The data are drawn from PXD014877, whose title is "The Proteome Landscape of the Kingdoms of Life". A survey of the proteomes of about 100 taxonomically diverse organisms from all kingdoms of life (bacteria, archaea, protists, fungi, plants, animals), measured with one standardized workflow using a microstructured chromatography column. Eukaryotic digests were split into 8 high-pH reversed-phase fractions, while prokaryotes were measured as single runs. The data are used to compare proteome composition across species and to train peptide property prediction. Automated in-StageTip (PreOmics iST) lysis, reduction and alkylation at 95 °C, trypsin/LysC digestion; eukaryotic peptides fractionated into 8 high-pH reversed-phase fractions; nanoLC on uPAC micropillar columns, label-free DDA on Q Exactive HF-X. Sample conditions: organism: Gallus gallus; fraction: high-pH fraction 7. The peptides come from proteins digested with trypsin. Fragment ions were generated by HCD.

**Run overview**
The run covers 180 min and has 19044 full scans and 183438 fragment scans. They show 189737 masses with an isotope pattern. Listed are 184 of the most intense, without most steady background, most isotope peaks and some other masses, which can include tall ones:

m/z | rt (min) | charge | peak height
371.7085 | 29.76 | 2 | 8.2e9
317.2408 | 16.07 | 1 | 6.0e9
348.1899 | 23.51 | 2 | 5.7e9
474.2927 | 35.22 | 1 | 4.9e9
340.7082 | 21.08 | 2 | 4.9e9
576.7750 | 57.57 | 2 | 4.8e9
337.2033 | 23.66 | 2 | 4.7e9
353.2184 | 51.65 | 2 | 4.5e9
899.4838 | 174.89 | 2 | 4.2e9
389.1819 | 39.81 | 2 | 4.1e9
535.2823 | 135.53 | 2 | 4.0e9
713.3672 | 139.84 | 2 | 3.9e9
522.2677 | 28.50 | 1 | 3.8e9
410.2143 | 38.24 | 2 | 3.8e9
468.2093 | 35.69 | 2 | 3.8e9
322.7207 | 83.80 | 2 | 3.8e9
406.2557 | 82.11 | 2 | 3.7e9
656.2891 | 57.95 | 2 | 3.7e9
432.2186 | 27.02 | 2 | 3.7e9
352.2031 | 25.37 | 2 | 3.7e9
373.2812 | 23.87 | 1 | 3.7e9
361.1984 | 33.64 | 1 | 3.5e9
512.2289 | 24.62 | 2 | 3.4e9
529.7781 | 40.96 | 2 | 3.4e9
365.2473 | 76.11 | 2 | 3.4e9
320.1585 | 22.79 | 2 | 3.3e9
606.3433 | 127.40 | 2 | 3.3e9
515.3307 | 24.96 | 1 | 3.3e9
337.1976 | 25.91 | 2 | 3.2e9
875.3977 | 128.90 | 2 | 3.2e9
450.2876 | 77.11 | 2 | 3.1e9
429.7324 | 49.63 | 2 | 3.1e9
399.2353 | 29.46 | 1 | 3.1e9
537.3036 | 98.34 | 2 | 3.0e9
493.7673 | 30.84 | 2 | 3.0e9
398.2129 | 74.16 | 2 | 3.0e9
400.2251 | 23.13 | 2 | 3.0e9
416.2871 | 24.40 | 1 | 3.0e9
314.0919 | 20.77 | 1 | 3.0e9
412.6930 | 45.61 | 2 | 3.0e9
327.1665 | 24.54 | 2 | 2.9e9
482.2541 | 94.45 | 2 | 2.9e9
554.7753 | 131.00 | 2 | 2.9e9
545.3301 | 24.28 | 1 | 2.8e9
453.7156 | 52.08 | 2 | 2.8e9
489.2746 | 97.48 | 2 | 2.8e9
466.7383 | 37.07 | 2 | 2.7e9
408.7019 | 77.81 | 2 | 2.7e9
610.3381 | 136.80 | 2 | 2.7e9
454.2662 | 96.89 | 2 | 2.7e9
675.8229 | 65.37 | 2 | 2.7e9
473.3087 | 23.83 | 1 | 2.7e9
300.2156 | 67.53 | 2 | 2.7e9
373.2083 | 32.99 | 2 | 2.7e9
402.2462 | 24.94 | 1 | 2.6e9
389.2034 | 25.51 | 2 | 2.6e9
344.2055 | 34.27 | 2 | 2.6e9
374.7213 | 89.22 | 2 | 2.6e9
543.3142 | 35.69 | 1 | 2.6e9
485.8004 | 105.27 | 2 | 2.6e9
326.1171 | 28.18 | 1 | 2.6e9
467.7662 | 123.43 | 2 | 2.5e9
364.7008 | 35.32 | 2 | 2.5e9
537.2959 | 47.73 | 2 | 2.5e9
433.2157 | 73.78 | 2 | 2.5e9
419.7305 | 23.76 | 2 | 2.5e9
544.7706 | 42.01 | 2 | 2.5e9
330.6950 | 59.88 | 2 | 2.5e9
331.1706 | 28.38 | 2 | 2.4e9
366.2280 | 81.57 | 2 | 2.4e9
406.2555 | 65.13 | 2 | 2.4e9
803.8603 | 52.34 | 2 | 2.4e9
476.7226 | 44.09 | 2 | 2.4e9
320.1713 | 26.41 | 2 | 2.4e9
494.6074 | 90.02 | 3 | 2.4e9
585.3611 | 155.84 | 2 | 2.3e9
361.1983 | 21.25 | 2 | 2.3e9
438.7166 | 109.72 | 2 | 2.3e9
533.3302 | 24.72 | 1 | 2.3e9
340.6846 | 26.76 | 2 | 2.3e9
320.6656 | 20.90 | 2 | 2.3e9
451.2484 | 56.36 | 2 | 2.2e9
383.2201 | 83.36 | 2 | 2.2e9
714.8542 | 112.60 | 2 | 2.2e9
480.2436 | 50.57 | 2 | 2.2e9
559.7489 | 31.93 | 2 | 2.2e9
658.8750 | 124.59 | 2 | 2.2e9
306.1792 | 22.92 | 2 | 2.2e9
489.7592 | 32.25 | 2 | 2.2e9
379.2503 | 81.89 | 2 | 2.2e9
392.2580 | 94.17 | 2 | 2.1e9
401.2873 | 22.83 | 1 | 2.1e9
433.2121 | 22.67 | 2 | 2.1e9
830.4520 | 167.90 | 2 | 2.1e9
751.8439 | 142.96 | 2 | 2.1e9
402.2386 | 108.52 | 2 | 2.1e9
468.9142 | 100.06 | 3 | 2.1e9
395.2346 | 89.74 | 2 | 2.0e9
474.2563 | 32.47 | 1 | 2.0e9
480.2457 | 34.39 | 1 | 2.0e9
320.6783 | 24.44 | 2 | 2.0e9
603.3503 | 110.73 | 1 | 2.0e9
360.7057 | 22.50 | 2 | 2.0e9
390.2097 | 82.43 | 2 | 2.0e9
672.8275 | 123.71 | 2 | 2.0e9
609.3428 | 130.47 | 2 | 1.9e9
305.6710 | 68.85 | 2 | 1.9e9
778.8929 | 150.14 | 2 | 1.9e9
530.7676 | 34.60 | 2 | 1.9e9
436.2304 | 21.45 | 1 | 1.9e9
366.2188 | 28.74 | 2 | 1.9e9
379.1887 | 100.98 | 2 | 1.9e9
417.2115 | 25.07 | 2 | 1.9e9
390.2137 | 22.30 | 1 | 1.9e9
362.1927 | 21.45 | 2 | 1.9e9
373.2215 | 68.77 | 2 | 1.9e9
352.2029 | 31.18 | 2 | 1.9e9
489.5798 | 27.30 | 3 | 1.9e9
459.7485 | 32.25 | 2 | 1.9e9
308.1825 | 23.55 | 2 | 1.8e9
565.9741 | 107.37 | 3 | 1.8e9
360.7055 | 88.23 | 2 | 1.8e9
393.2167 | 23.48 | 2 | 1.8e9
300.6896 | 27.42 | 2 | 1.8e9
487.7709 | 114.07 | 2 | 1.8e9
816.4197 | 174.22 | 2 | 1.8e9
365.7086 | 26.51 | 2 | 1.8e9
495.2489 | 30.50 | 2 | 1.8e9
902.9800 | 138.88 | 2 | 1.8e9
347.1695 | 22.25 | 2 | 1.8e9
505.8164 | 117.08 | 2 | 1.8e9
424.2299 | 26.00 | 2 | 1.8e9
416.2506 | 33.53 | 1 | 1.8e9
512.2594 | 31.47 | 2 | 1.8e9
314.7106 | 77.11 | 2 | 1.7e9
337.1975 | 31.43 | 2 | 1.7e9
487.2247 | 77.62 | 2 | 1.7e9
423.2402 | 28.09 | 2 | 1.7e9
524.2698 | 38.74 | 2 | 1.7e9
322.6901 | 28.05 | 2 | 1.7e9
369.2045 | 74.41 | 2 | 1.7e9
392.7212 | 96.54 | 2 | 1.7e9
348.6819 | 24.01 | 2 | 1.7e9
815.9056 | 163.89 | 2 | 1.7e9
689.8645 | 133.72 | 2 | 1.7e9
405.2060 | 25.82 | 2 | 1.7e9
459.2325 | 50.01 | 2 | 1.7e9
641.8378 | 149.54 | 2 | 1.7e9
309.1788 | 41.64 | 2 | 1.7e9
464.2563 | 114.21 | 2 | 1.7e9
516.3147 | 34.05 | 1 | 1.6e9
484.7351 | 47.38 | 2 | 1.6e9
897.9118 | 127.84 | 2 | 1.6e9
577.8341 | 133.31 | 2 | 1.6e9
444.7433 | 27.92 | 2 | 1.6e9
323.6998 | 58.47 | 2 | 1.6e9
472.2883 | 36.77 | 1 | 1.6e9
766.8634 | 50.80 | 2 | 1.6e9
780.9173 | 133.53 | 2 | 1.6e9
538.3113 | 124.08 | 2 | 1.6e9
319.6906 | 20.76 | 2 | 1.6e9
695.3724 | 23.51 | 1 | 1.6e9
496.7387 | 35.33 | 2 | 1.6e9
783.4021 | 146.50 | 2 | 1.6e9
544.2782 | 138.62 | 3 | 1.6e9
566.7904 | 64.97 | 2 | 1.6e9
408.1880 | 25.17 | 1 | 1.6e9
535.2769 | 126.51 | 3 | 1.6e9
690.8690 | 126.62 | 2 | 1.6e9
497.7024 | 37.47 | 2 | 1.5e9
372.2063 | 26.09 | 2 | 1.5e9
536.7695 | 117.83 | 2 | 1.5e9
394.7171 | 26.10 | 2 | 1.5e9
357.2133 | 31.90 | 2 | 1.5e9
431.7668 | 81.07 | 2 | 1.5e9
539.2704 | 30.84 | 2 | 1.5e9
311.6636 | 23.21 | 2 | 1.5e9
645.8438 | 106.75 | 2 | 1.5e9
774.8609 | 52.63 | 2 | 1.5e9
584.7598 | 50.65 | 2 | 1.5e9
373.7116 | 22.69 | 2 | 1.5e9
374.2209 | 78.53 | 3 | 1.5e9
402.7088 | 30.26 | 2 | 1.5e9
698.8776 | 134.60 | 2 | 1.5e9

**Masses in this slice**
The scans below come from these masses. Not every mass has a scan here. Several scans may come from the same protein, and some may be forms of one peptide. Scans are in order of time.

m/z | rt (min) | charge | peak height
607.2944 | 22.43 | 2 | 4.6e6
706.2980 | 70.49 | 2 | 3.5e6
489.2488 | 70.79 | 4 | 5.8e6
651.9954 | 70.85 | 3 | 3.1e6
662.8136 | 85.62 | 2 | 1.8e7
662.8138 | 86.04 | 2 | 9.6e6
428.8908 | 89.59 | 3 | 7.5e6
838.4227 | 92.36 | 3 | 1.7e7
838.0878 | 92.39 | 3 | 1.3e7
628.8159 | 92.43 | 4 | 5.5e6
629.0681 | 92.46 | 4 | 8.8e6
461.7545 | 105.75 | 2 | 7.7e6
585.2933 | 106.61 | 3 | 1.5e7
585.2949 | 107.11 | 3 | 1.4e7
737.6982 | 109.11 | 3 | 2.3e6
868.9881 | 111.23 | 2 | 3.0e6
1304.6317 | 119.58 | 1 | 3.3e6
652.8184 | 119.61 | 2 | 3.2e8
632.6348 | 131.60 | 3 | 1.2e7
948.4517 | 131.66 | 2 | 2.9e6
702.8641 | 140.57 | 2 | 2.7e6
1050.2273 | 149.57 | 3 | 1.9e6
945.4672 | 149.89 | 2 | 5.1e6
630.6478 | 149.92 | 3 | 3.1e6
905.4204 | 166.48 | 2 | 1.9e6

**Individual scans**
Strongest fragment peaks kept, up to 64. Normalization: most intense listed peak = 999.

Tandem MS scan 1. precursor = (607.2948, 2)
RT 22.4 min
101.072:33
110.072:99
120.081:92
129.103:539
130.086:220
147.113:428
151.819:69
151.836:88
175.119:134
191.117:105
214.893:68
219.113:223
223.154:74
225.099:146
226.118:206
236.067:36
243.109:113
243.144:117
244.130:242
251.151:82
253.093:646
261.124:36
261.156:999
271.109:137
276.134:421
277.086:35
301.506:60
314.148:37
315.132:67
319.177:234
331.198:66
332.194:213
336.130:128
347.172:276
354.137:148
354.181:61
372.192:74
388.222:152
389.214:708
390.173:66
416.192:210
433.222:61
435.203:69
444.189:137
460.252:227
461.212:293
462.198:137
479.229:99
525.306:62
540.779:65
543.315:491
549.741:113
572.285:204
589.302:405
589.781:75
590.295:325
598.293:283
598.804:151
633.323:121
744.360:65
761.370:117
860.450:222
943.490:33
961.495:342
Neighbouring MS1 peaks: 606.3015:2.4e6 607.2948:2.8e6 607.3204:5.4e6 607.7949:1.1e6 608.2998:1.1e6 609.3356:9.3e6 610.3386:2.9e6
Shortlist:
1. DHTVQSSAGPSK - 99%
Peak labels: imm Q (101.072), imm H (110.072), y1-H2O (129.103), y1-NH3 (130.086), y1 (147.113), a2 (225.099), internal-AGP (226.118), b2 (253.093), y3 (331.198), b3-H2O (336.130), b3 (354.137), y8-H2O^2 (372.192), y4 (388.222), b4-H2O (435.203), y11-H2O^2 (540.779), precursor-H2O^2 (598.293), y7 (633.323), y8-NH3 (744.360), y8 (761.370), y9 (860.450), y10-H2O (943.490), y10 (961.495)

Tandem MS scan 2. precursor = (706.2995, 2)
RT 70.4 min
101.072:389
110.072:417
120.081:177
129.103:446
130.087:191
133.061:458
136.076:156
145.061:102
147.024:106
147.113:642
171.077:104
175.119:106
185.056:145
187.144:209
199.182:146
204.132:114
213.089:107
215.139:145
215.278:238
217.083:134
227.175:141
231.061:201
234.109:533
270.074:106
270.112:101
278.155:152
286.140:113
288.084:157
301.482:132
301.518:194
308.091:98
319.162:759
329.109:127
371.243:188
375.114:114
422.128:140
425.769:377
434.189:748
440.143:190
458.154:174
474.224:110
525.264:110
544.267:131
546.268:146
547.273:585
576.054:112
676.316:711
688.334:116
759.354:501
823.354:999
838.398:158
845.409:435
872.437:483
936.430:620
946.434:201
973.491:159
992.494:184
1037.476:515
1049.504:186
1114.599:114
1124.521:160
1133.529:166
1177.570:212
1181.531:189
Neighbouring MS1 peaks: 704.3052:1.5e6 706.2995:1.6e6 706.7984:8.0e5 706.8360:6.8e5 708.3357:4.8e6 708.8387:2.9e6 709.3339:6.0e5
Shortlist:
1. DDGSTLM[Oxidation]EIDGDK - 99%
Peak labels: y1-H2O (129.103), y1-NH3 (130.087), internal-GS (145.061), y1 (147.113), internal-TL-CO (187.144), internal-TL (215.139), b2 (231.061), b3-H2O (270.074), internal-IDG (286.140), b3 (288.084), y3 (319.162), b4 (375.114), y4 (434.189), b5-H2O (458.154), y5 (547.273), y6 (676.316), y7-CH4SO (759.354), y7 (823.354), y8-CH4SO (872.437), y8 (936.430), y9-CH4SO (973.491), y9 (1037.476), y10 (1124.521), y11 (1181.531)

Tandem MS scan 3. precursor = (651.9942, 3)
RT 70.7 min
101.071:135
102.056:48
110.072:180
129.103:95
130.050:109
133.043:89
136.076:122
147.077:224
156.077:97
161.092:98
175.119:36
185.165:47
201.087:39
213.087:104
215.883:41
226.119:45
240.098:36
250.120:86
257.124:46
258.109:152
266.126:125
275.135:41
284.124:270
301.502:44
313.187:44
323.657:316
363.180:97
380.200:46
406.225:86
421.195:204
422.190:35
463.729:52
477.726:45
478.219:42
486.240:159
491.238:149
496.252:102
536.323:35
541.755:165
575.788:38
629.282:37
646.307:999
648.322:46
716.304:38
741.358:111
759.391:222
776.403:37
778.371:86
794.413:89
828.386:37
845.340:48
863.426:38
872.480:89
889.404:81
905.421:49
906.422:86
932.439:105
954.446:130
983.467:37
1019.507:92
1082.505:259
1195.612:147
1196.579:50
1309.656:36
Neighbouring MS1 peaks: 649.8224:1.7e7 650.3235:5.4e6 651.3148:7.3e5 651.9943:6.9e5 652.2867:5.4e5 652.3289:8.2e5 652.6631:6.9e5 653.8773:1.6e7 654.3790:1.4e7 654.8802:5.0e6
Shortlist:
1. VLSHVNSGC[Carbamidomethyl]QLLPQHQH - 99%
Peak labels: imm Q (101.071), imm H (110.072), imm C(cam) (133.043), y1 (156.077), a2 (185.165), internal-PQ (226.119), y2-H2O (266.126), y4^2 (275.135), y5^2 (323.657), internal-PQH (363.180), y6^2 (380.200), y3 (421.195), b9^2 (477.726), internal-PQHQ (491.238), b5 (536.323), b10^2 (541.755), y5-NH3 (629.282), y5 (646.307), y6 (759.391), b8-H2O (776.403), b8 (794.413), y7 (872.480), b9 (954.446), b10 (1082.505)

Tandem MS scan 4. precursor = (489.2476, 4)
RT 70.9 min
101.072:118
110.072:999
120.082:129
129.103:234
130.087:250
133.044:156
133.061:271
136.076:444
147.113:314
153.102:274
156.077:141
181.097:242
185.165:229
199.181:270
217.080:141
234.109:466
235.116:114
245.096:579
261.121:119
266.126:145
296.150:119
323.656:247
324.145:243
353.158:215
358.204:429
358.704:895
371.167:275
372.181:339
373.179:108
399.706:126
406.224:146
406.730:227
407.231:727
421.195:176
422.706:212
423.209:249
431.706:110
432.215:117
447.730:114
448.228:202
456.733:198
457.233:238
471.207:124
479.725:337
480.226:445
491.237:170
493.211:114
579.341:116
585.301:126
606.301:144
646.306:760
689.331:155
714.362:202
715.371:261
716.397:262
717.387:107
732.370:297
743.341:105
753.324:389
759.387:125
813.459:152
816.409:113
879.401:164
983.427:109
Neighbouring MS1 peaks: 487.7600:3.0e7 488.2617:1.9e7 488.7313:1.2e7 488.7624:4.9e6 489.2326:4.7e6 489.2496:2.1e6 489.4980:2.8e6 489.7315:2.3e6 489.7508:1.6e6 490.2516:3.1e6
The same neutral mass as scan 3, at another charge and at about the same time. The peaks in common include scan 3's y1, y3, y5, y5^2 and y6.
Shortlist:
1. VLSHVNSGC[Carbamidomethyl]QLLPQHQH - 70%
Peak labels: imm Q (101.072), imm H (110.072), imm C(cam) (133.044), y1 (156.077), a2 (185.165), y2-H2O (266.126), y5^2 (323.656), y3 (421.195), y5 (646.306), y6 (759.387)

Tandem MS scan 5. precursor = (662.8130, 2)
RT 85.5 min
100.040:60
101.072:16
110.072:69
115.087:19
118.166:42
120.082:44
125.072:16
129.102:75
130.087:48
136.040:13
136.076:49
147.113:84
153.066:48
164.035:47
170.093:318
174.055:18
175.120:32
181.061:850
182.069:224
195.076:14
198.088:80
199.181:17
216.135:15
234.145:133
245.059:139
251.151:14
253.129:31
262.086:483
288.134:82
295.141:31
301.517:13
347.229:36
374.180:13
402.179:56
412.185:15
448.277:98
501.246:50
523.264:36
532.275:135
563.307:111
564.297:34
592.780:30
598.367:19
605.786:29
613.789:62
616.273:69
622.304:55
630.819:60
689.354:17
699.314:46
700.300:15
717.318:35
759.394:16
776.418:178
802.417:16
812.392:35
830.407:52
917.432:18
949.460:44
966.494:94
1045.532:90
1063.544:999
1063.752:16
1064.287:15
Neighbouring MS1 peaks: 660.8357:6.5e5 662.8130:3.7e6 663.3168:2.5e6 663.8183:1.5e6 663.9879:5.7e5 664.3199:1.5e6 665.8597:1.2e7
Shortlist:
1. NM[Oxidation]PW[Trp->Kynurenin]NVDTLSK - 90%
Peak labels: y1-H2O (129.102), y1-NH3 (130.087), y1 (147.113), b2-CH4SO (198.088), y2-H2O (216.135), y2 (234.145), b2-NH3 (245.059), b2 (262.086), internal-PW[Trp->Kynurenin] (288.134), b3-CH4SO (295.141), y3 (347.229), internal-PW[Trp->Kynurenin]N (402.179), y4 (448.277), internal-PW[Trp->Kynurenin]NV (501.246), y9^2 (532.275), y5 (563.307), internal-PW[Trp->Kynurenin]NVD (616.273), precursor-CH4SO^2 (630.819), internal-PW[Trp->Kynurenin]NVDT (717.318), y7-NH3 (759.394), y7 (776.418), y8-NH3 (949.460), y8 (966.494), y9-H2O (1045.532), y9 (1063.544)

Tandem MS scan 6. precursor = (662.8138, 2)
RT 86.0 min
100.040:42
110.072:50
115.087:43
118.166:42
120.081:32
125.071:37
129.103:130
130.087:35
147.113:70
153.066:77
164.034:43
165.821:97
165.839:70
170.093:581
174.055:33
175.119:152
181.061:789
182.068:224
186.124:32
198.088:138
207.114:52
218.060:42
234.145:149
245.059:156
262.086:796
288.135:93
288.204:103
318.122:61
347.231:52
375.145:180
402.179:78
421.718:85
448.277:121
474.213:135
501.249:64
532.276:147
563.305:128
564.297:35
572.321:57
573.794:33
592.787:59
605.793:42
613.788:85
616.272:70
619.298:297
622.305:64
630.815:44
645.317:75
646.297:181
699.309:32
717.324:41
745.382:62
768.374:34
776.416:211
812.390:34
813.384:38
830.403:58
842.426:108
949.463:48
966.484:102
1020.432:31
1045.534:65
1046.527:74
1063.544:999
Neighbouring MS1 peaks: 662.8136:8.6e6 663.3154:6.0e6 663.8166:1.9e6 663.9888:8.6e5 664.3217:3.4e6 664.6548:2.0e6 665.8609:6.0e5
Same precursor as scan 5. Shared peaks include scan 5's y2, y3, y4, y5, y7, y8, y9 and y9^2.
Shortlist:
1. NM[Oxidation]PW[Trp->Kynurenin]NVDTLSK - 90%
Peak labels: y1-H2O (129.103), y1-NH3 (130.087), y1 (147.113), b2-CH4SO (198.088), y2 (234.145), b2-NH3 (245.059), b2 (262.086), y3 (347.231), internal-PW[Trp->Kynurenin]N (402.179), y4 (448.277), internal-PW[Trp->Kynurenin]NV (501.249), y9^2 (532.276), y5 (563.305), y10-CH4SO^2 (573.794), y10^2 (605.793), internal-PW[Trp->Kynurenin]NVD (616.272), precursor-CH4SO^2 (630.815), internal-PW[Trp->Kynurenin]NVDT (717.324), y7 (776.416), y8-NH3 (949.463), y8 (966.484), y9-H2O (1045.534), y9-NH3 (1046.527), y9 (1063.544)

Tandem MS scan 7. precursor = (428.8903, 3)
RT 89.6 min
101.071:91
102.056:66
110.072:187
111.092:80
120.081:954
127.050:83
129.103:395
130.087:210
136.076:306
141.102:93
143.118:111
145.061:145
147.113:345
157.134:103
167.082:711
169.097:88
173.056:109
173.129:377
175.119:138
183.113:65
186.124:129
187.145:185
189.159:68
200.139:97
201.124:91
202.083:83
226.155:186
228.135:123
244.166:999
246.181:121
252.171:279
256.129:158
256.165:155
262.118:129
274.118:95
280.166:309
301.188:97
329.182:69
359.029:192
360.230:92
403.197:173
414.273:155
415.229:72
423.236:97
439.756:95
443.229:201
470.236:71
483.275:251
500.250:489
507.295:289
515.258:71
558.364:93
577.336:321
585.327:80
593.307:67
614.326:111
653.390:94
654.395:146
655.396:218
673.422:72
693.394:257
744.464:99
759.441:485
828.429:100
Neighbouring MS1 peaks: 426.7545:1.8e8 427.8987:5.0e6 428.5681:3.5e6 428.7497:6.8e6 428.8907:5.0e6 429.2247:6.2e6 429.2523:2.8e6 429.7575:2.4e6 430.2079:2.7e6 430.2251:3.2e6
Shortlist:
1. DGFSK[Carbamidomethyl]SVFNVK - 90%
Peak labels: imm F (120.081), y1-H2O (129.103), y1-NH3 (130.087), a2 (145.061), y1 (147.113), b2 (173.056), y2 (246.181), y3 (360.230), y7^2 (439.756), y8^2 (483.275), y4 (507.295), y10^2 (585.327), y6 (693.394)

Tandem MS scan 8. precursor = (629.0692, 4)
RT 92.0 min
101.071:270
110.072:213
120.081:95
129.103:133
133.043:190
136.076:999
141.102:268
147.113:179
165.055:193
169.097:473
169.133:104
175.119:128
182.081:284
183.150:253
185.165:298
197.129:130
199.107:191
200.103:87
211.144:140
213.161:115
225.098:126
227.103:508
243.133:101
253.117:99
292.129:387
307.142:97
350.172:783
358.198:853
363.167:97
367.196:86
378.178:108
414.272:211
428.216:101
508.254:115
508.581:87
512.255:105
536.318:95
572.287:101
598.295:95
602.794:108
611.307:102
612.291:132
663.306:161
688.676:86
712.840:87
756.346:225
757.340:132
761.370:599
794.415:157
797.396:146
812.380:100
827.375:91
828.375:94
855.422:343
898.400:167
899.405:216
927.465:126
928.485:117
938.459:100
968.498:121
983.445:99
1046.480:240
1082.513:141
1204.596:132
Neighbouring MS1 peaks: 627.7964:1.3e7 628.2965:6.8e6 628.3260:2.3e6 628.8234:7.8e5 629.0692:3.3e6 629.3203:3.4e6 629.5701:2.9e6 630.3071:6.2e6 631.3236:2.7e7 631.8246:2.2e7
Shortlist:
1. VLSHVNSGC[Carbamidomethyl]QLLPQHQHQVPAY selected as M+1 - 99%
Peak labels: imm Q (101.071), imm H (110.072), imm C(cam) (133.043), imm Y (136.076), y1 (182.081), a2 (185.165), b2 (213.161), y2 (253.117), y3 (350.172), b5 (536.318), b11^2 (598.295), y10^2 (602.794), b18^3 (688.676), b8 (794.415), b17^2 (968.498), b10 (1082.513), y10 (1204.596)

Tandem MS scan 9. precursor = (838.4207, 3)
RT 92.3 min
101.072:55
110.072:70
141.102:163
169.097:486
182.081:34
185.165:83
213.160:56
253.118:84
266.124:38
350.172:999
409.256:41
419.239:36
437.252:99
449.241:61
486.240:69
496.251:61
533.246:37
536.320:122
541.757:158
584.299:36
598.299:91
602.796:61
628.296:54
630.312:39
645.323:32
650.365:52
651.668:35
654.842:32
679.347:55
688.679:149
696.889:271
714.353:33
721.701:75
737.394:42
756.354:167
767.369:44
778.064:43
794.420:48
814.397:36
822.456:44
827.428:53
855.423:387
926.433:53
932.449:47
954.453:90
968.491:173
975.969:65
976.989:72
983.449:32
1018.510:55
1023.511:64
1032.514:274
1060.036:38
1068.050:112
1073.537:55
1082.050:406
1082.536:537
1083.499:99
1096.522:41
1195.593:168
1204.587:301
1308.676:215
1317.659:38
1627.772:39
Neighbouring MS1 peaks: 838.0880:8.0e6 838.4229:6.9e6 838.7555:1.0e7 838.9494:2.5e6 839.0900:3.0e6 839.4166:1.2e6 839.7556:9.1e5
Shortlist:
1. VLSHVNSGC[Carbamidomethyl]QLLPQHQHQVPAY selected as M+1 - 99%
Peak labels: imm Q (101.072), imm H (110.072), internal-PA-CO (141.102), internal-PA (169.097), y1 (182.081), a2 (185.165), b2 (213.160), y2 (253.118), internal-QH (266.124), y3 (350.172), a4 (409.256), b4-H2O (419.239), b4 (437.252), y4 (449.241), b10-NH3^2 (533.246), b5 (536.320), b10^2 (541.757), b11^2 (598.299), y10^2 (602.796), internal-PQHQH (628.296), b6 (650.365), b12^2 (654.842), y6 (714.353), b7 (737.394), internal-PQHQHQ (756.354), y20^3 (767.369), b8 (794.420), b9 (954.453), b17^2 (968.491), b18-H2O^2 (1023.511), b18^2 (1032.514), b19-NH3^2 (1073.537), b19^2 (1082.050), b11 (1195.593), y10 (1204.587), b12 (1308.676)

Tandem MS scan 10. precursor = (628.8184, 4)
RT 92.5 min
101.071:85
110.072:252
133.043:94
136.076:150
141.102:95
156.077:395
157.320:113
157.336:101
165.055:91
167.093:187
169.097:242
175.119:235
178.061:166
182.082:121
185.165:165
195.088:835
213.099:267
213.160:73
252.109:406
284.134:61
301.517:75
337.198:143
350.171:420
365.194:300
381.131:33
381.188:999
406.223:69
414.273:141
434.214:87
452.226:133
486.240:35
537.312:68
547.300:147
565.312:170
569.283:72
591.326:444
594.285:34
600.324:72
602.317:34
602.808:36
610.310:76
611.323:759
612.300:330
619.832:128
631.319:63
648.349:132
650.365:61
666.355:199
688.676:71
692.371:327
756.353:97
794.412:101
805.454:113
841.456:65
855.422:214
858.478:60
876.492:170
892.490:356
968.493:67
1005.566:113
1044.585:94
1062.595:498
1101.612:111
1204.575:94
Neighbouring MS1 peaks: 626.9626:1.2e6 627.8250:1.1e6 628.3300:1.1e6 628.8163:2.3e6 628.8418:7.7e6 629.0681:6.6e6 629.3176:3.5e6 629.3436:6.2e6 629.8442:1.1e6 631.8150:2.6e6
Compared with scan 3, this peptide measures about 558.28 Da heavier. Shared peaks include that scan's b8. Moved by the same mass, divided by the ion's charge: scan 3's y5 to 1204.575 (y10 here), y5^2 to 602.808 (y10^2 here).
Shortlist:
1. VLSHVNSGC[Carbamidomethyl]QLLPQHQHQVPAY - 90%
Peak labels: imm Q (101.071), imm H (110.072), imm C(cam) (133.043), imm Y (136.076), y1 (182.082), a2 (185.165), b2 (213.160), y3 (350.171), y10-NH3^2 (594.285), y10^2 (602.808), b6 (650.365), b18^3 (688.676), b8 (794.412), b17^2 (968.493), y10 (1204.575)

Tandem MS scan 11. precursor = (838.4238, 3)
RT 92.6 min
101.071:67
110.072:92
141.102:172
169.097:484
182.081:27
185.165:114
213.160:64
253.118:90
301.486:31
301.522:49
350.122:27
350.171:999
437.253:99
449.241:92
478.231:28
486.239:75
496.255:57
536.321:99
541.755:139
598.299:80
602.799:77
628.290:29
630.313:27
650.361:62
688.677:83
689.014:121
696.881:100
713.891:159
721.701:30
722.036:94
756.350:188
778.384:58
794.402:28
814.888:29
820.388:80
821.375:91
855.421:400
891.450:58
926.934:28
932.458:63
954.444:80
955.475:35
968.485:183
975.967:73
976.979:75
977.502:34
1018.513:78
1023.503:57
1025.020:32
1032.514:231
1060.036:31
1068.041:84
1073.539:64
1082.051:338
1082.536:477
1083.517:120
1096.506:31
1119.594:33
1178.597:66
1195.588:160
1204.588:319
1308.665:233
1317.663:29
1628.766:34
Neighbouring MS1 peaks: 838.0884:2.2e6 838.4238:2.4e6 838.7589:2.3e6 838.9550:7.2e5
Shortlist:
1. VLSHVNSGC[Carbamidomethyl]QLLPQHQHQVPAY selected as M+1 - 99%
Peak labels: imm Q (101.071), imm H (110.072), internal-PA-CO (141.102), internal-PA (169.097), y1 (182.081), a2 (185.165), b2 (213.160), y2 (253.118), y3 (350.171), b4 (437.253), y4 (449.241), b5 (536.321), b10^2 (541.755), b11^2 (598.299), y10^2 (602.799), b6 (650.361), internal-PQHQHQ (756.350), b16-NH3^2 (891.450), b9 (954.444), b17^2 (968.485), b18-H2O^2 (1023.503), b18^2 (1032.514), b19-NH3^2 (1073.539), b19^2 (1082.051), b11 (1195.588), y10 (1204.588), b12 (1308.665), y11 (1317.663)

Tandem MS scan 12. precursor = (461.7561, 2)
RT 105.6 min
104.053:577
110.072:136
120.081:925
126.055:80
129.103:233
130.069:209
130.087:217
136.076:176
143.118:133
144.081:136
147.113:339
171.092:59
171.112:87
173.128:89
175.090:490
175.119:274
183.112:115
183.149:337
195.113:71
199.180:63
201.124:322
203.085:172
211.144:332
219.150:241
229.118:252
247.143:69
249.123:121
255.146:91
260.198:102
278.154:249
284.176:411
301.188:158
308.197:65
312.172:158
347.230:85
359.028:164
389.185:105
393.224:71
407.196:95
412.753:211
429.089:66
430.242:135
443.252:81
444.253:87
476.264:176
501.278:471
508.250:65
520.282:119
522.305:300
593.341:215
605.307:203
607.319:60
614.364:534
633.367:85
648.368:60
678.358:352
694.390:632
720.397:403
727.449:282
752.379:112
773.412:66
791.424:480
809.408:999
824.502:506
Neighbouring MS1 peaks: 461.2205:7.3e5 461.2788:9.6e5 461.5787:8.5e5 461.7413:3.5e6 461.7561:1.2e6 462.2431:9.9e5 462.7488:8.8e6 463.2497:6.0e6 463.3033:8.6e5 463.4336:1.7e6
Shortlist:
1. IDTASLFR - 85%
Peak labels: imm F (120.081), y1 (175.119), a2 (201.124), b2 (229.118), y4 (522.305), y5 (593.341), y6 (694.390)

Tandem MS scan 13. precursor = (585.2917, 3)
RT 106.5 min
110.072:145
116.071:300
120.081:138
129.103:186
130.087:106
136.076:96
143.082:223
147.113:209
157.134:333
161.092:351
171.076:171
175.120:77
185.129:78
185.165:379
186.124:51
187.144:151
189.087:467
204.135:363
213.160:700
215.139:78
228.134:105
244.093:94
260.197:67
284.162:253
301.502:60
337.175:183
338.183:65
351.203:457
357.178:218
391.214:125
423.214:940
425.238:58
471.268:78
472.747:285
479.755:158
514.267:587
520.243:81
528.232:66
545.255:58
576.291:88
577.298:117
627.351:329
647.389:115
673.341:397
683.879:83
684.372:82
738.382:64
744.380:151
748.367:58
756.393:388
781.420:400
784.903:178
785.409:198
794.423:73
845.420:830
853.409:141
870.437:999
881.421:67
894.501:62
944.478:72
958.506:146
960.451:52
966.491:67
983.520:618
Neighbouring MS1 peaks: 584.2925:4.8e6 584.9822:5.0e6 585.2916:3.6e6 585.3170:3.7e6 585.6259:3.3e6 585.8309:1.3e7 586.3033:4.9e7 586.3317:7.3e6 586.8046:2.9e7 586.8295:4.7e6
Shortlist:
1. SLHPVLM[Oxidation]SEAPWNTR - 80%
Peak labels: imm H (110.072), y1 (175.120), y5^2 (337.175), b3 (338.183), y4 (576.291), b6 (647.389), y5 (673.341), y6 (744.380), b7 (794.423), y8 (960.451)

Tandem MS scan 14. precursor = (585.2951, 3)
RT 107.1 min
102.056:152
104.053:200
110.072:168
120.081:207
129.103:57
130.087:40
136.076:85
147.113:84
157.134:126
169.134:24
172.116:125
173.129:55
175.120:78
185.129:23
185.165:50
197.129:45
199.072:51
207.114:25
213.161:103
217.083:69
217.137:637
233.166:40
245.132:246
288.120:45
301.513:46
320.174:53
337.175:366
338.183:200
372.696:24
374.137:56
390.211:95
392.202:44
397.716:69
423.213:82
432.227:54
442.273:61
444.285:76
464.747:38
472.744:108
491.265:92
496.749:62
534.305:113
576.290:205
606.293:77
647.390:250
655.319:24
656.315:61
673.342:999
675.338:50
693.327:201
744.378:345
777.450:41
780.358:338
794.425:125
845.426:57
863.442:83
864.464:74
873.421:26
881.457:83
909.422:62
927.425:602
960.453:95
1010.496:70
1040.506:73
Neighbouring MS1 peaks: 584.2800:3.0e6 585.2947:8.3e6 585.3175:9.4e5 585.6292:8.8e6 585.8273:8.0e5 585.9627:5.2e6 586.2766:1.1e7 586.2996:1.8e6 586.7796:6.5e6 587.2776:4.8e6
Shortlist:
1. SLHPVLM[Oxidation]SEAPWNTR - 99%
Peak labels: imm E (102.056), imm M (104.053), imm H (110.072), internal-PV-CO (169.134), a2 (173.129), y1 (175.120), internal-VL-CO (185.165), internal-PV (197.129), internal-SE-H2O (199.072), internal-VL (213.161), internal-SE (217.083), internal-SEA (288.120), b3-H2O (320.174), y5^2 (337.175), b3 (338.183), y6^2 (372.696), y3 (390.211), b7^2 (397.716), b8-H2O^2 (432.227), b9-H2O^2 (496.749), b5 (534.305), y4 (576.290), b6 (647.390), y5-NH3 (656.315), y5 (673.342), y6 (744.378), b7 (794.425), b8-H2O (863.442), y7 (873.421), b8 (881.457), y8 (960.453), b9 (1010.496)

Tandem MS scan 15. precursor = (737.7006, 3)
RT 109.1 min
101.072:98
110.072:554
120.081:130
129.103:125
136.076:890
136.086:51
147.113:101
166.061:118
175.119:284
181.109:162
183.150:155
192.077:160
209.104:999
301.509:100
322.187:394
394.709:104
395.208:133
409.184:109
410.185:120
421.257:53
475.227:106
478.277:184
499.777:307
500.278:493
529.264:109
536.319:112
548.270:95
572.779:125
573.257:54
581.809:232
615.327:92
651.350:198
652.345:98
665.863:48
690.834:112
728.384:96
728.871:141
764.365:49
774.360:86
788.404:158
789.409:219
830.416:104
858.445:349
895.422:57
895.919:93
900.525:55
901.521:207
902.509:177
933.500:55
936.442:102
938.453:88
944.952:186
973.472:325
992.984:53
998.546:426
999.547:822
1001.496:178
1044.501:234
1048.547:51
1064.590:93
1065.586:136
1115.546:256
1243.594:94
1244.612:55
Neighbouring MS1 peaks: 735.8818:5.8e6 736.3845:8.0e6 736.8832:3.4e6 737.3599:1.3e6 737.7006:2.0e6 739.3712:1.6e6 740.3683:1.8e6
Shortlist:
1. AHIVFDFHQAADGIQEQQR selected as M+1 - 90%
Peak labels: imm Q (101.072), imm H (110.072), imm F (120.081), y1 (175.119), a2 (181.109), b2 (209.104), b3 (322.187), b4 (421.257), b9^2 (548.270), y12^2 (690.834), y13^2 (764.365), b7 (830.416), y7 (858.445), y15^2 (895.422), y15^2+i (895.919), y16-NH3^2 (936.442), y16^2 (944.952), y8 (973.472), y17-NH3^2 (992.984), y17^2 (1001.496), y9 (1044.501), y10 (1115.546), y11 (1243.594)

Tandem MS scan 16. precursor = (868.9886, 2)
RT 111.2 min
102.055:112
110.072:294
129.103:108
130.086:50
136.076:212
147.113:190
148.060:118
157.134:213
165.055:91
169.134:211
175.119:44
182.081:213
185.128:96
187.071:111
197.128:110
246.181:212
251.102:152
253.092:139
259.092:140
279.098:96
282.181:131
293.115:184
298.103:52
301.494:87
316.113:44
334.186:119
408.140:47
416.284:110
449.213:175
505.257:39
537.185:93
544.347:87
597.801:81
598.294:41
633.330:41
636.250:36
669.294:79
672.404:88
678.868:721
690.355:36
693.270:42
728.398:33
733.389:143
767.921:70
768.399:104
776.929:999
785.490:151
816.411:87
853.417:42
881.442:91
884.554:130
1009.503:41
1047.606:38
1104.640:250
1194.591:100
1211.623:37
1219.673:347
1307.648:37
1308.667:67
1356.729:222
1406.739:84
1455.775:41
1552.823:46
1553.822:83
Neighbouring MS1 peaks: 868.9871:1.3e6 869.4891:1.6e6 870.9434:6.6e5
Shortlist:
1. AIPVHDGYVLQQGIVK - 99%
Peak labels: imm H (110.072), y1-H2O (129.103), y1-NH3 (130.086), imm Y (136.076), y1 (147.113), a2 (157.134), internal-PV-CO (169.134), b2 (185.128), internal-PV (197.128), y2 (246.181), internal-HD (253.092), b3 (282.181), internal-PVH (334.186), y4 (416.284), internal-PVHD (449.213), y5 (544.347), b6 (633.330), internal-PVHDGY (669.294), y6 (672.404), y12^2 (678.868), b7 (690.355), y13^2 (728.398), y14-H2O^2 (767.921), y14-NH3^2 (768.399), y14^2 (776.929), y7 (785.490), b8 (853.417), y8 (884.554), y9 (1047.606), y10 (1104.640), y11 (1219.673), y12 (1356.729), y13 (1455.775), y14 (1552.823), y14+i (1553.822)

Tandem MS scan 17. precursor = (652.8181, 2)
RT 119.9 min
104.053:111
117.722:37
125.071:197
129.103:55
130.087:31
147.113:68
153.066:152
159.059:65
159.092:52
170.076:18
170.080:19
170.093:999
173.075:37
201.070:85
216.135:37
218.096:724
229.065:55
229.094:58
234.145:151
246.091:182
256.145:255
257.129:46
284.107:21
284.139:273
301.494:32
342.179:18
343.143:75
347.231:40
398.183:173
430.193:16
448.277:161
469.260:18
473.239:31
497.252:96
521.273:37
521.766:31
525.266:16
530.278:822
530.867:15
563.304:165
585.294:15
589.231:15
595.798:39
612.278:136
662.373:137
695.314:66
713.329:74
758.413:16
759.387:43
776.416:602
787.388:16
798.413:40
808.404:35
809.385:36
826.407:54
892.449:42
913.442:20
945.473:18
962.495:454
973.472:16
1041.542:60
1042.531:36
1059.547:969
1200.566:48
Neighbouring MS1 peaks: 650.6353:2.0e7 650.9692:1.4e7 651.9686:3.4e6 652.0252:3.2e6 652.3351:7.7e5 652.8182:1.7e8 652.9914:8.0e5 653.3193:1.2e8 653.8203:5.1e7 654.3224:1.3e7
Against scan 5, the neutral mass is about 19.99 Da lighter. The peaks in common include that scan's y1, y2, y3, y4, y5 and y7.
Shortlist:
1. NMPWNVDTLSK - 99%
Peak labels: imm M (104.053), y1-H2O (129.103), y1-NH3 (130.087), y1 (147.113), imm W (159.092), y2-H2O (216.135), a2 (218.096), b2-NH3 (229.065), y2 (234.145), b2 (246.091), internal-PW-CO (256.145), internal-PW (284.139), b3 (343.143), y3 (347.231), internal-PWN (398.183), internal-NVDT (430.193), y4 (448.277), y8-NH3^2 (473.239), internal-PWNV (497.252), y9-H2O^2 (521.273), y9-NH3^2 (521.766), y9^2 (530.278), y5 (563.304), y10^2 (595.798), internal-PWNVD (612.278), y6 (662.373), internal-PWNVDT (713.329), y7-NH3 (759.387), y7 (776.416), y8-NH3 (945.473), y8 (962.495), y9-H2O (1041.542), y9-NH3 (1042.531), y9 (1059.547)

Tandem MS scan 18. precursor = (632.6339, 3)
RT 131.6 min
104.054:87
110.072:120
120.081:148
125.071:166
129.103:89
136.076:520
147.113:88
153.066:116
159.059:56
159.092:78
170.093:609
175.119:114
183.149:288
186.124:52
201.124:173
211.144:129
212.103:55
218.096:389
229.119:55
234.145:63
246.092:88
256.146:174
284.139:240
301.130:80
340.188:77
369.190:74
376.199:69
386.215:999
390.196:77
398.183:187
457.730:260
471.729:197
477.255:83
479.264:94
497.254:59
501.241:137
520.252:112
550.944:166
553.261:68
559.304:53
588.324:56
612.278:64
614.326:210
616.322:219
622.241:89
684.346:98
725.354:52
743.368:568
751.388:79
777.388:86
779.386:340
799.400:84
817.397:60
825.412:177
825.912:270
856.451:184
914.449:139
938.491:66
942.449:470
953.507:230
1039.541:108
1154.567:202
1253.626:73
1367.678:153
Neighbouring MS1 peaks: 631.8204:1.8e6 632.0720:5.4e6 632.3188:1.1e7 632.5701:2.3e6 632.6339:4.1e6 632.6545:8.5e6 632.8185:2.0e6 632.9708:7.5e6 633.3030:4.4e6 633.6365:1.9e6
Against scan 17, this peptide measures about 591.26 Da heavier. Shared peaks include that scan's b2, y1 and y2. Shifted by that mass: that scan's y3 to 938.491 (y8 here), y4 to 1039.541 (y9 here), y5 to 1154.567 (y10 here), y6 to 1253.626 (y11 here), y7 to 1367.678 (y12 here).
Shortlist:
1. NMPWNVDTLSK[Carbamidomethyl]DGFSK - 75%
Peak labels: imm M (104.054), imm F (120.081), y1-H2O (129.103), y1 (147.113), imm W (159.092), a2 (218.096), y2 (234.145), b2 (246.092), internal-PWN (398.183), internal-PWNV (497.254), y14^3 (550.944), y5 (553.261), internal-PWNVD (612.278), y12^2 (684.346), y13^2 (777.388), y14-NH3^2 (817.397), y7 (825.412), y14^2 (825.912), y8 (938.491), y9 (1039.541), y10 (1154.567), y11 (1253.626), y12 (1367.678)

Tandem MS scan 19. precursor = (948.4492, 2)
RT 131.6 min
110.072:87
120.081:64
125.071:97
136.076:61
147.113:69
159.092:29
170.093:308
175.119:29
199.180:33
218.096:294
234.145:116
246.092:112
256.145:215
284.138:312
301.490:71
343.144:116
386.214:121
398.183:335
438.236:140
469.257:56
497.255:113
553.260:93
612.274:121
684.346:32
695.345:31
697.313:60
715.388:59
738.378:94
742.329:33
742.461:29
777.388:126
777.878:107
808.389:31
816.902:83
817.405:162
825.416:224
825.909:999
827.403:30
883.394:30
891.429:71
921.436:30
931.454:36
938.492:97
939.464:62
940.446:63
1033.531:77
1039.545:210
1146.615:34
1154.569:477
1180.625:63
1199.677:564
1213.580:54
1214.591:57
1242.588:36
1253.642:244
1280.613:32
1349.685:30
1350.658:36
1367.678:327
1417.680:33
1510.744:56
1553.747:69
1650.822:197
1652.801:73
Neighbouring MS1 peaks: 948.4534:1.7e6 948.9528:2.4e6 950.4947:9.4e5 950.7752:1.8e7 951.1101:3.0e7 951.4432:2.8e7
Compared with scan 17, this peptide measures about 591.26 Da heavier. Shared peaks include scan 17's b2, b3, y1 and y2. Shifted by that mass: that scan's y3 to 938.492 (y8 here), y4 to 1039.545 (y9 here), y5 to 1154.569 (y10 here), y6 to 1253.642 (y11 here), y7 to 1367.678 (y12 here).
Shortlist:
1. NMPWNVDTLSK[Carbamidomethyl]DGFSK - 90%
Peak labels: imm F (120.081), y1 (147.113), imm W (159.092), a2 (218.096), y2 (234.145), b2 (246.092), internal-PW-CO (256.145), internal-PW (284.138), b3 (343.144), internal-PWN (398.183), y4 (438.236), y5 (553.260), internal-PWNVD (612.274), y12^2 (684.346), y6 (738.378), b6 (742.329), y13^2 (777.388), y7-NH3 (808.389), y14-H2O^2 (816.902), y14-NH3^2 (817.405), y7 (825.416), y14^2 (825.909), y15^2 (891.429), y8 (938.492), y9 (1039.545), y10 (1154.569), y11 (1253.642), y12-H2O (1349.685), y12-NH3 (1350.658), y12 (1367.678), y13 (1553.747), y14 (1650.822)

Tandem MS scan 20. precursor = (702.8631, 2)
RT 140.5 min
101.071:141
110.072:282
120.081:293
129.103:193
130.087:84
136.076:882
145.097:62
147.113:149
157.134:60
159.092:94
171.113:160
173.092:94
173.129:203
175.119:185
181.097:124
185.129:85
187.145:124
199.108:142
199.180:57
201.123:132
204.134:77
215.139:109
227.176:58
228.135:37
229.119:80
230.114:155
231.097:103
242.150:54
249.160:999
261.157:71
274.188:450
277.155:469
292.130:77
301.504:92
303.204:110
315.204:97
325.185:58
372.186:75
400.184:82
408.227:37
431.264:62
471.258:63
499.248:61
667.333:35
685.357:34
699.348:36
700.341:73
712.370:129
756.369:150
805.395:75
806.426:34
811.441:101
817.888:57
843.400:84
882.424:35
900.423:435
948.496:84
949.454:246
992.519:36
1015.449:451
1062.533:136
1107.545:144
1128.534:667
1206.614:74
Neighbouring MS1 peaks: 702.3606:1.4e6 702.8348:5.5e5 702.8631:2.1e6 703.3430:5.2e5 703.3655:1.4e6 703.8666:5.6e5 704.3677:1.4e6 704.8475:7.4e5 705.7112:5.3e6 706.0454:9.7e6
Shortlist:
1. TAGLLGSPEMGMLK - 80%
Peak labels: y1-H2O (129.103), y1-NH3 (130.087), a2 (145.097), y1 (147.113), b2 (173.092), b3 (230.114), b4-H2O (325.185), y7 (805.395), y9 (949.454), y10 (1062.533)

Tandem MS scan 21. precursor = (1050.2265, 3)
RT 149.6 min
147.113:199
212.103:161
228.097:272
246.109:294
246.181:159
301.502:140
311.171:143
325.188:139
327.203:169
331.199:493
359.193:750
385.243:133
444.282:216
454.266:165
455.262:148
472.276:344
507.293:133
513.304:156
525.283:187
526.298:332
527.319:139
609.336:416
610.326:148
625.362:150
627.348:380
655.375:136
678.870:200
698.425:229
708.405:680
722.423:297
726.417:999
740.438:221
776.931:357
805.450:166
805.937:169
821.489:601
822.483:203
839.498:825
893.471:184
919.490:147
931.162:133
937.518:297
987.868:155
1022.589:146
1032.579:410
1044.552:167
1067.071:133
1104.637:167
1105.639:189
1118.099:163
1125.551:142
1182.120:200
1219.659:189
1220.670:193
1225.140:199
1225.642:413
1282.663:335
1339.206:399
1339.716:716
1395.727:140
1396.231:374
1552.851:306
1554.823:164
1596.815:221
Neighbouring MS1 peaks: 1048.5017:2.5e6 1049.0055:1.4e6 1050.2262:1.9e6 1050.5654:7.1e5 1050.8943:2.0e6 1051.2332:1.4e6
Shortlist:
1. STGLILDSGATH[Carbamidomethyl]TTAIPVHDGYVLQQGIVK - 35%
Peak labels: y1 (147.113), b3-H2O (228.097), b3 (246.109), y2 (246.181), a4 (331.199), b4 (359.193), internal-TGLI (385.243), a5 (444.282), b5-H2O (454.266), b5 (472.276), y5-NH3 (527.319), y6-NH3 (655.375), y12^2 (678.870), y14^2 (776.931), precursor-NH3^3 (1044.552), y19^2 (1067.071), y10 (1104.637), y10+i (1105.639), y11 (1219.659), y11+i (1220.670), y23^2 (1225.140), y23^2+i (1225.642), y24^2 (1282.663), y25^2 (1339.206), y12-NH3 (1339.716), b27^2 (1395.727), b27^2+i (1396.231), y14 (1552.851), b16 (1596.815)

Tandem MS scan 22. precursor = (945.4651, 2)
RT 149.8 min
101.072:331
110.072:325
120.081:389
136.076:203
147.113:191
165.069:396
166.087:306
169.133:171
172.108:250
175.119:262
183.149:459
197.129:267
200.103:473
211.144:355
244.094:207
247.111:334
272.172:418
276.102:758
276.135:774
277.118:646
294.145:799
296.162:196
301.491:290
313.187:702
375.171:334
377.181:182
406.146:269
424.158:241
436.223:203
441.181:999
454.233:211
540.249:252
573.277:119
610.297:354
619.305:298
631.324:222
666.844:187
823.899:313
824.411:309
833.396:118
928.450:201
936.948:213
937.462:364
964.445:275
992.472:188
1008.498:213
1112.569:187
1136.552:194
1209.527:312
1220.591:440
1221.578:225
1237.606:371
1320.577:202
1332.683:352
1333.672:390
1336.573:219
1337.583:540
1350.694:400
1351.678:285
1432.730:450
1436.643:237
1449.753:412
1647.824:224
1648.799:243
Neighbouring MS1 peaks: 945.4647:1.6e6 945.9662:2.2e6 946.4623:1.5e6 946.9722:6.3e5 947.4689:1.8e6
Shortlist:
1. QALMEQVAHQTIVM[Oxidation]QF - 98%
Peak labels: a1 (101.072), imm H (110.072), imm F (120.081), y1 (166.087), a2 (172.108), b2 (200.103), internal-VM[Oxidation] (247.111), internal-M[Oxidation]Q (276.102), y2-H2O (276.135), y2-NH3 (277.118), y2 (294.145), b3-NH3 (296.162), b3 (313.187), internal-VM[Oxidation]Q (375.171), y3-CH4SO (377.181), y3-NH3 (424.158), y3 (441.181), y4 (540.249), b5 (573.277), b11-H2O^2 (610.297), b11^2 (619.305), b12-H2O^2 (666.844), precursor-NH3^2 (936.948), b9 (1008.498), b10 (1136.552), b11 (1237.606), b12-H2O (1332.683), b12-NH3 (1333.672), b12 (1350.694), b13-NH3 (1432.730), b13 (1449.753)

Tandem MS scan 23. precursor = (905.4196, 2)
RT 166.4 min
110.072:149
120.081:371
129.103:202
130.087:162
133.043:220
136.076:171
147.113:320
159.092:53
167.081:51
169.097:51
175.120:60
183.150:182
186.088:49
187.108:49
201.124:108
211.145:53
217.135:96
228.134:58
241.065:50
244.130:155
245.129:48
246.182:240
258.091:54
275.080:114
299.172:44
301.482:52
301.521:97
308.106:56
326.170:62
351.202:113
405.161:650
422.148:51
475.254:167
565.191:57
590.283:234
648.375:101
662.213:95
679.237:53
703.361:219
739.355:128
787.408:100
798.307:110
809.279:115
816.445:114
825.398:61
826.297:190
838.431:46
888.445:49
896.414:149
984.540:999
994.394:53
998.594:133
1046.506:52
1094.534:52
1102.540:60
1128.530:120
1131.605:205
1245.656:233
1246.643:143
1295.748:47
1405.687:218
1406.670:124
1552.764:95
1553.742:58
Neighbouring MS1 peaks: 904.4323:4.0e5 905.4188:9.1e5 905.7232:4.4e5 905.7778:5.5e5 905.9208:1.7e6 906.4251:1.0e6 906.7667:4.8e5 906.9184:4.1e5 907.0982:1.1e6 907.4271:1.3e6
Shortlist:
1. C[Carbamidomethyl]PFC[Carbamidomethyl]NFPALLDNDVK - 99%
Peak labels: imm F (120.081), y1-H2O (129.103), y1-NH3 (130.087), a1 (133.043), y1 (147.113), internal-PA (169.097), internal-PF-CO (217.135), internal-PF (245.129), y2 (246.182), b2 (258.091), internal-C[Carbamidomethyl]N (275.080), internal-FC[Carbamidomethyl] (308.106), b3 (405.161), internal-FC[Carbamidomethyl]N (422.148), y4 (475.254), b4 (565.191), y5 (590.283), b5-NH3 (662.213), b5 (679.237), y6 (703.361), a6 (798.307), b6-NH3 (809.279), y7 (816.445), y14^2 (825.398), b6 (826.297), precursor-H2O^2 (896.414), y9 (984.540), b8 (994.394), y10 (1131.605), y11 (1245.656), y12 (1405.687), y13 (1552.764)

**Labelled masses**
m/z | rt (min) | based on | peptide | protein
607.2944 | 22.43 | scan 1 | DHTVQSSAGPSK | RNF216
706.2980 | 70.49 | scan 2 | DDGSTLM[Oxidation]EIDGDK | ACTL6A
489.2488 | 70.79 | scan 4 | VLSHVNSGC[Carbamidomethyl]QLLPQHQH (uncertain) | JUND, if the peptide is right
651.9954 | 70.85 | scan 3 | VLSHVNSGC[Carbamidomethyl]QLLPQHQH | JUND
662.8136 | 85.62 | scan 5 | NM[Oxidation]PW[Trp->Kynurenin]NVDTLSK | a variant or close relative of CDC37
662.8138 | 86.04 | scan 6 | NM[Oxidation]PW[Trp->Kynurenin]NVDTLSK | a variant or close relative of CDC37
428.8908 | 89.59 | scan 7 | DGFSK[Carbamidomethyl]SVFNVK | CDC37
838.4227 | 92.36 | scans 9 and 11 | VLSHVNSGC[Carbamidomethyl]QLLPQHQHQVPAY selected as M+1 | JUND
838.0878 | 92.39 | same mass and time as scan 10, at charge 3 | VLSHVNSGC[Carbamidomethyl]QLLPQHQHQVPAY | JUND
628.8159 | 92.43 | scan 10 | VLSHVNSGC[Carbamidomethyl]QLLPQHQHQVPAY | JUND
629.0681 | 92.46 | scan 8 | VLSHVNSGC[Carbamidomethyl]QLLPQHQHQVPAY selected as M+1 | JUND
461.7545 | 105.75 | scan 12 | IDTASLFR | CDC37
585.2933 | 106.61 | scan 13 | SLHPVLM[Oxidation]SEAPWNTR (uncertain) | ACTL6A, if the peptide is right
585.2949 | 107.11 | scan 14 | SLHPVLM[Oxidation]SEAPWNTR | ACTL6A
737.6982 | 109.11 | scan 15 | AHIVFDFHQAADGIQEQQR selected as M+1 | ADSS2
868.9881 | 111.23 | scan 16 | AIPVHDGYVLQQGIVK | ACTL6A (or a close relative)
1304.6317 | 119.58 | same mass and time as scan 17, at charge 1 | NMPWNVDTLSK | a variant or close relative of CDC37
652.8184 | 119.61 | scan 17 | NMPWNVDTLSK | a variant or close relative of CDC37
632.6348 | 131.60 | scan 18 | NMPWNVDTLSK[Carbamidomethyl]DGFSK (uncertain) | a variant or close relative of CDC37, if the peptide is right
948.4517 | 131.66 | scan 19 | NMPWNVDTLSK[Carbamidomethyl]DGFSK | a variant or close relative of CDC37
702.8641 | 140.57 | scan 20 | TAGLLGSPEMGMLK (uncertain) | JUND, if the peptide is right
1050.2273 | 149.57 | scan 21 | STGLILDSGATH[Carbamidomethyl]TTAIPVHDGYVLQQGIVK (only a guess) | ACTL6A, if the peptide is right
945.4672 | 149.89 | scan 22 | QALMEQVAHQTIVM[Oxidation]QF | CDC37
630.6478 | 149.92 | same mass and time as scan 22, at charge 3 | QALMEQVAHQTIVM[Oxidation]QF | CDC37
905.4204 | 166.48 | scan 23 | C[Carbamidomethyl]PFC[Carbamidomethyl]NFPALLDNDVK | RNF216

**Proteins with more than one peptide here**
- Scans 1 and 23: 2 peptides of E3 ubiquitin-protein ligase RNF216 (RNF216, A0A8V0ZPQ8). These scans cover residues 121-132 and 667-681 of its 960 residues.
- Scans 2, 14 and 16: 3 peptides of Actin-like protein 6A (ACTL6A, O96019, Homo sapiens). These scans cover residues 48-60, 116-130 and 179-194 of its 429 residues. 1 of the peptides could also come from a close relative. Scans 13 and 21 may belong here too.
- Scans 3, 8, 9, 10 and 11: 2 peptides of Transcription factor JunD (JUND, P27921). These scans cover residues 302-323 of its 323 residues. Scans 4 and 20 may belong here too.
- Scans 5, 6, 7, 12, 17, 19 and 22: 5 peptides of Hsp90 co-chaperone Cdc37 (CDC37, O57476) or of its close relatives. Scan 18 may belong here too.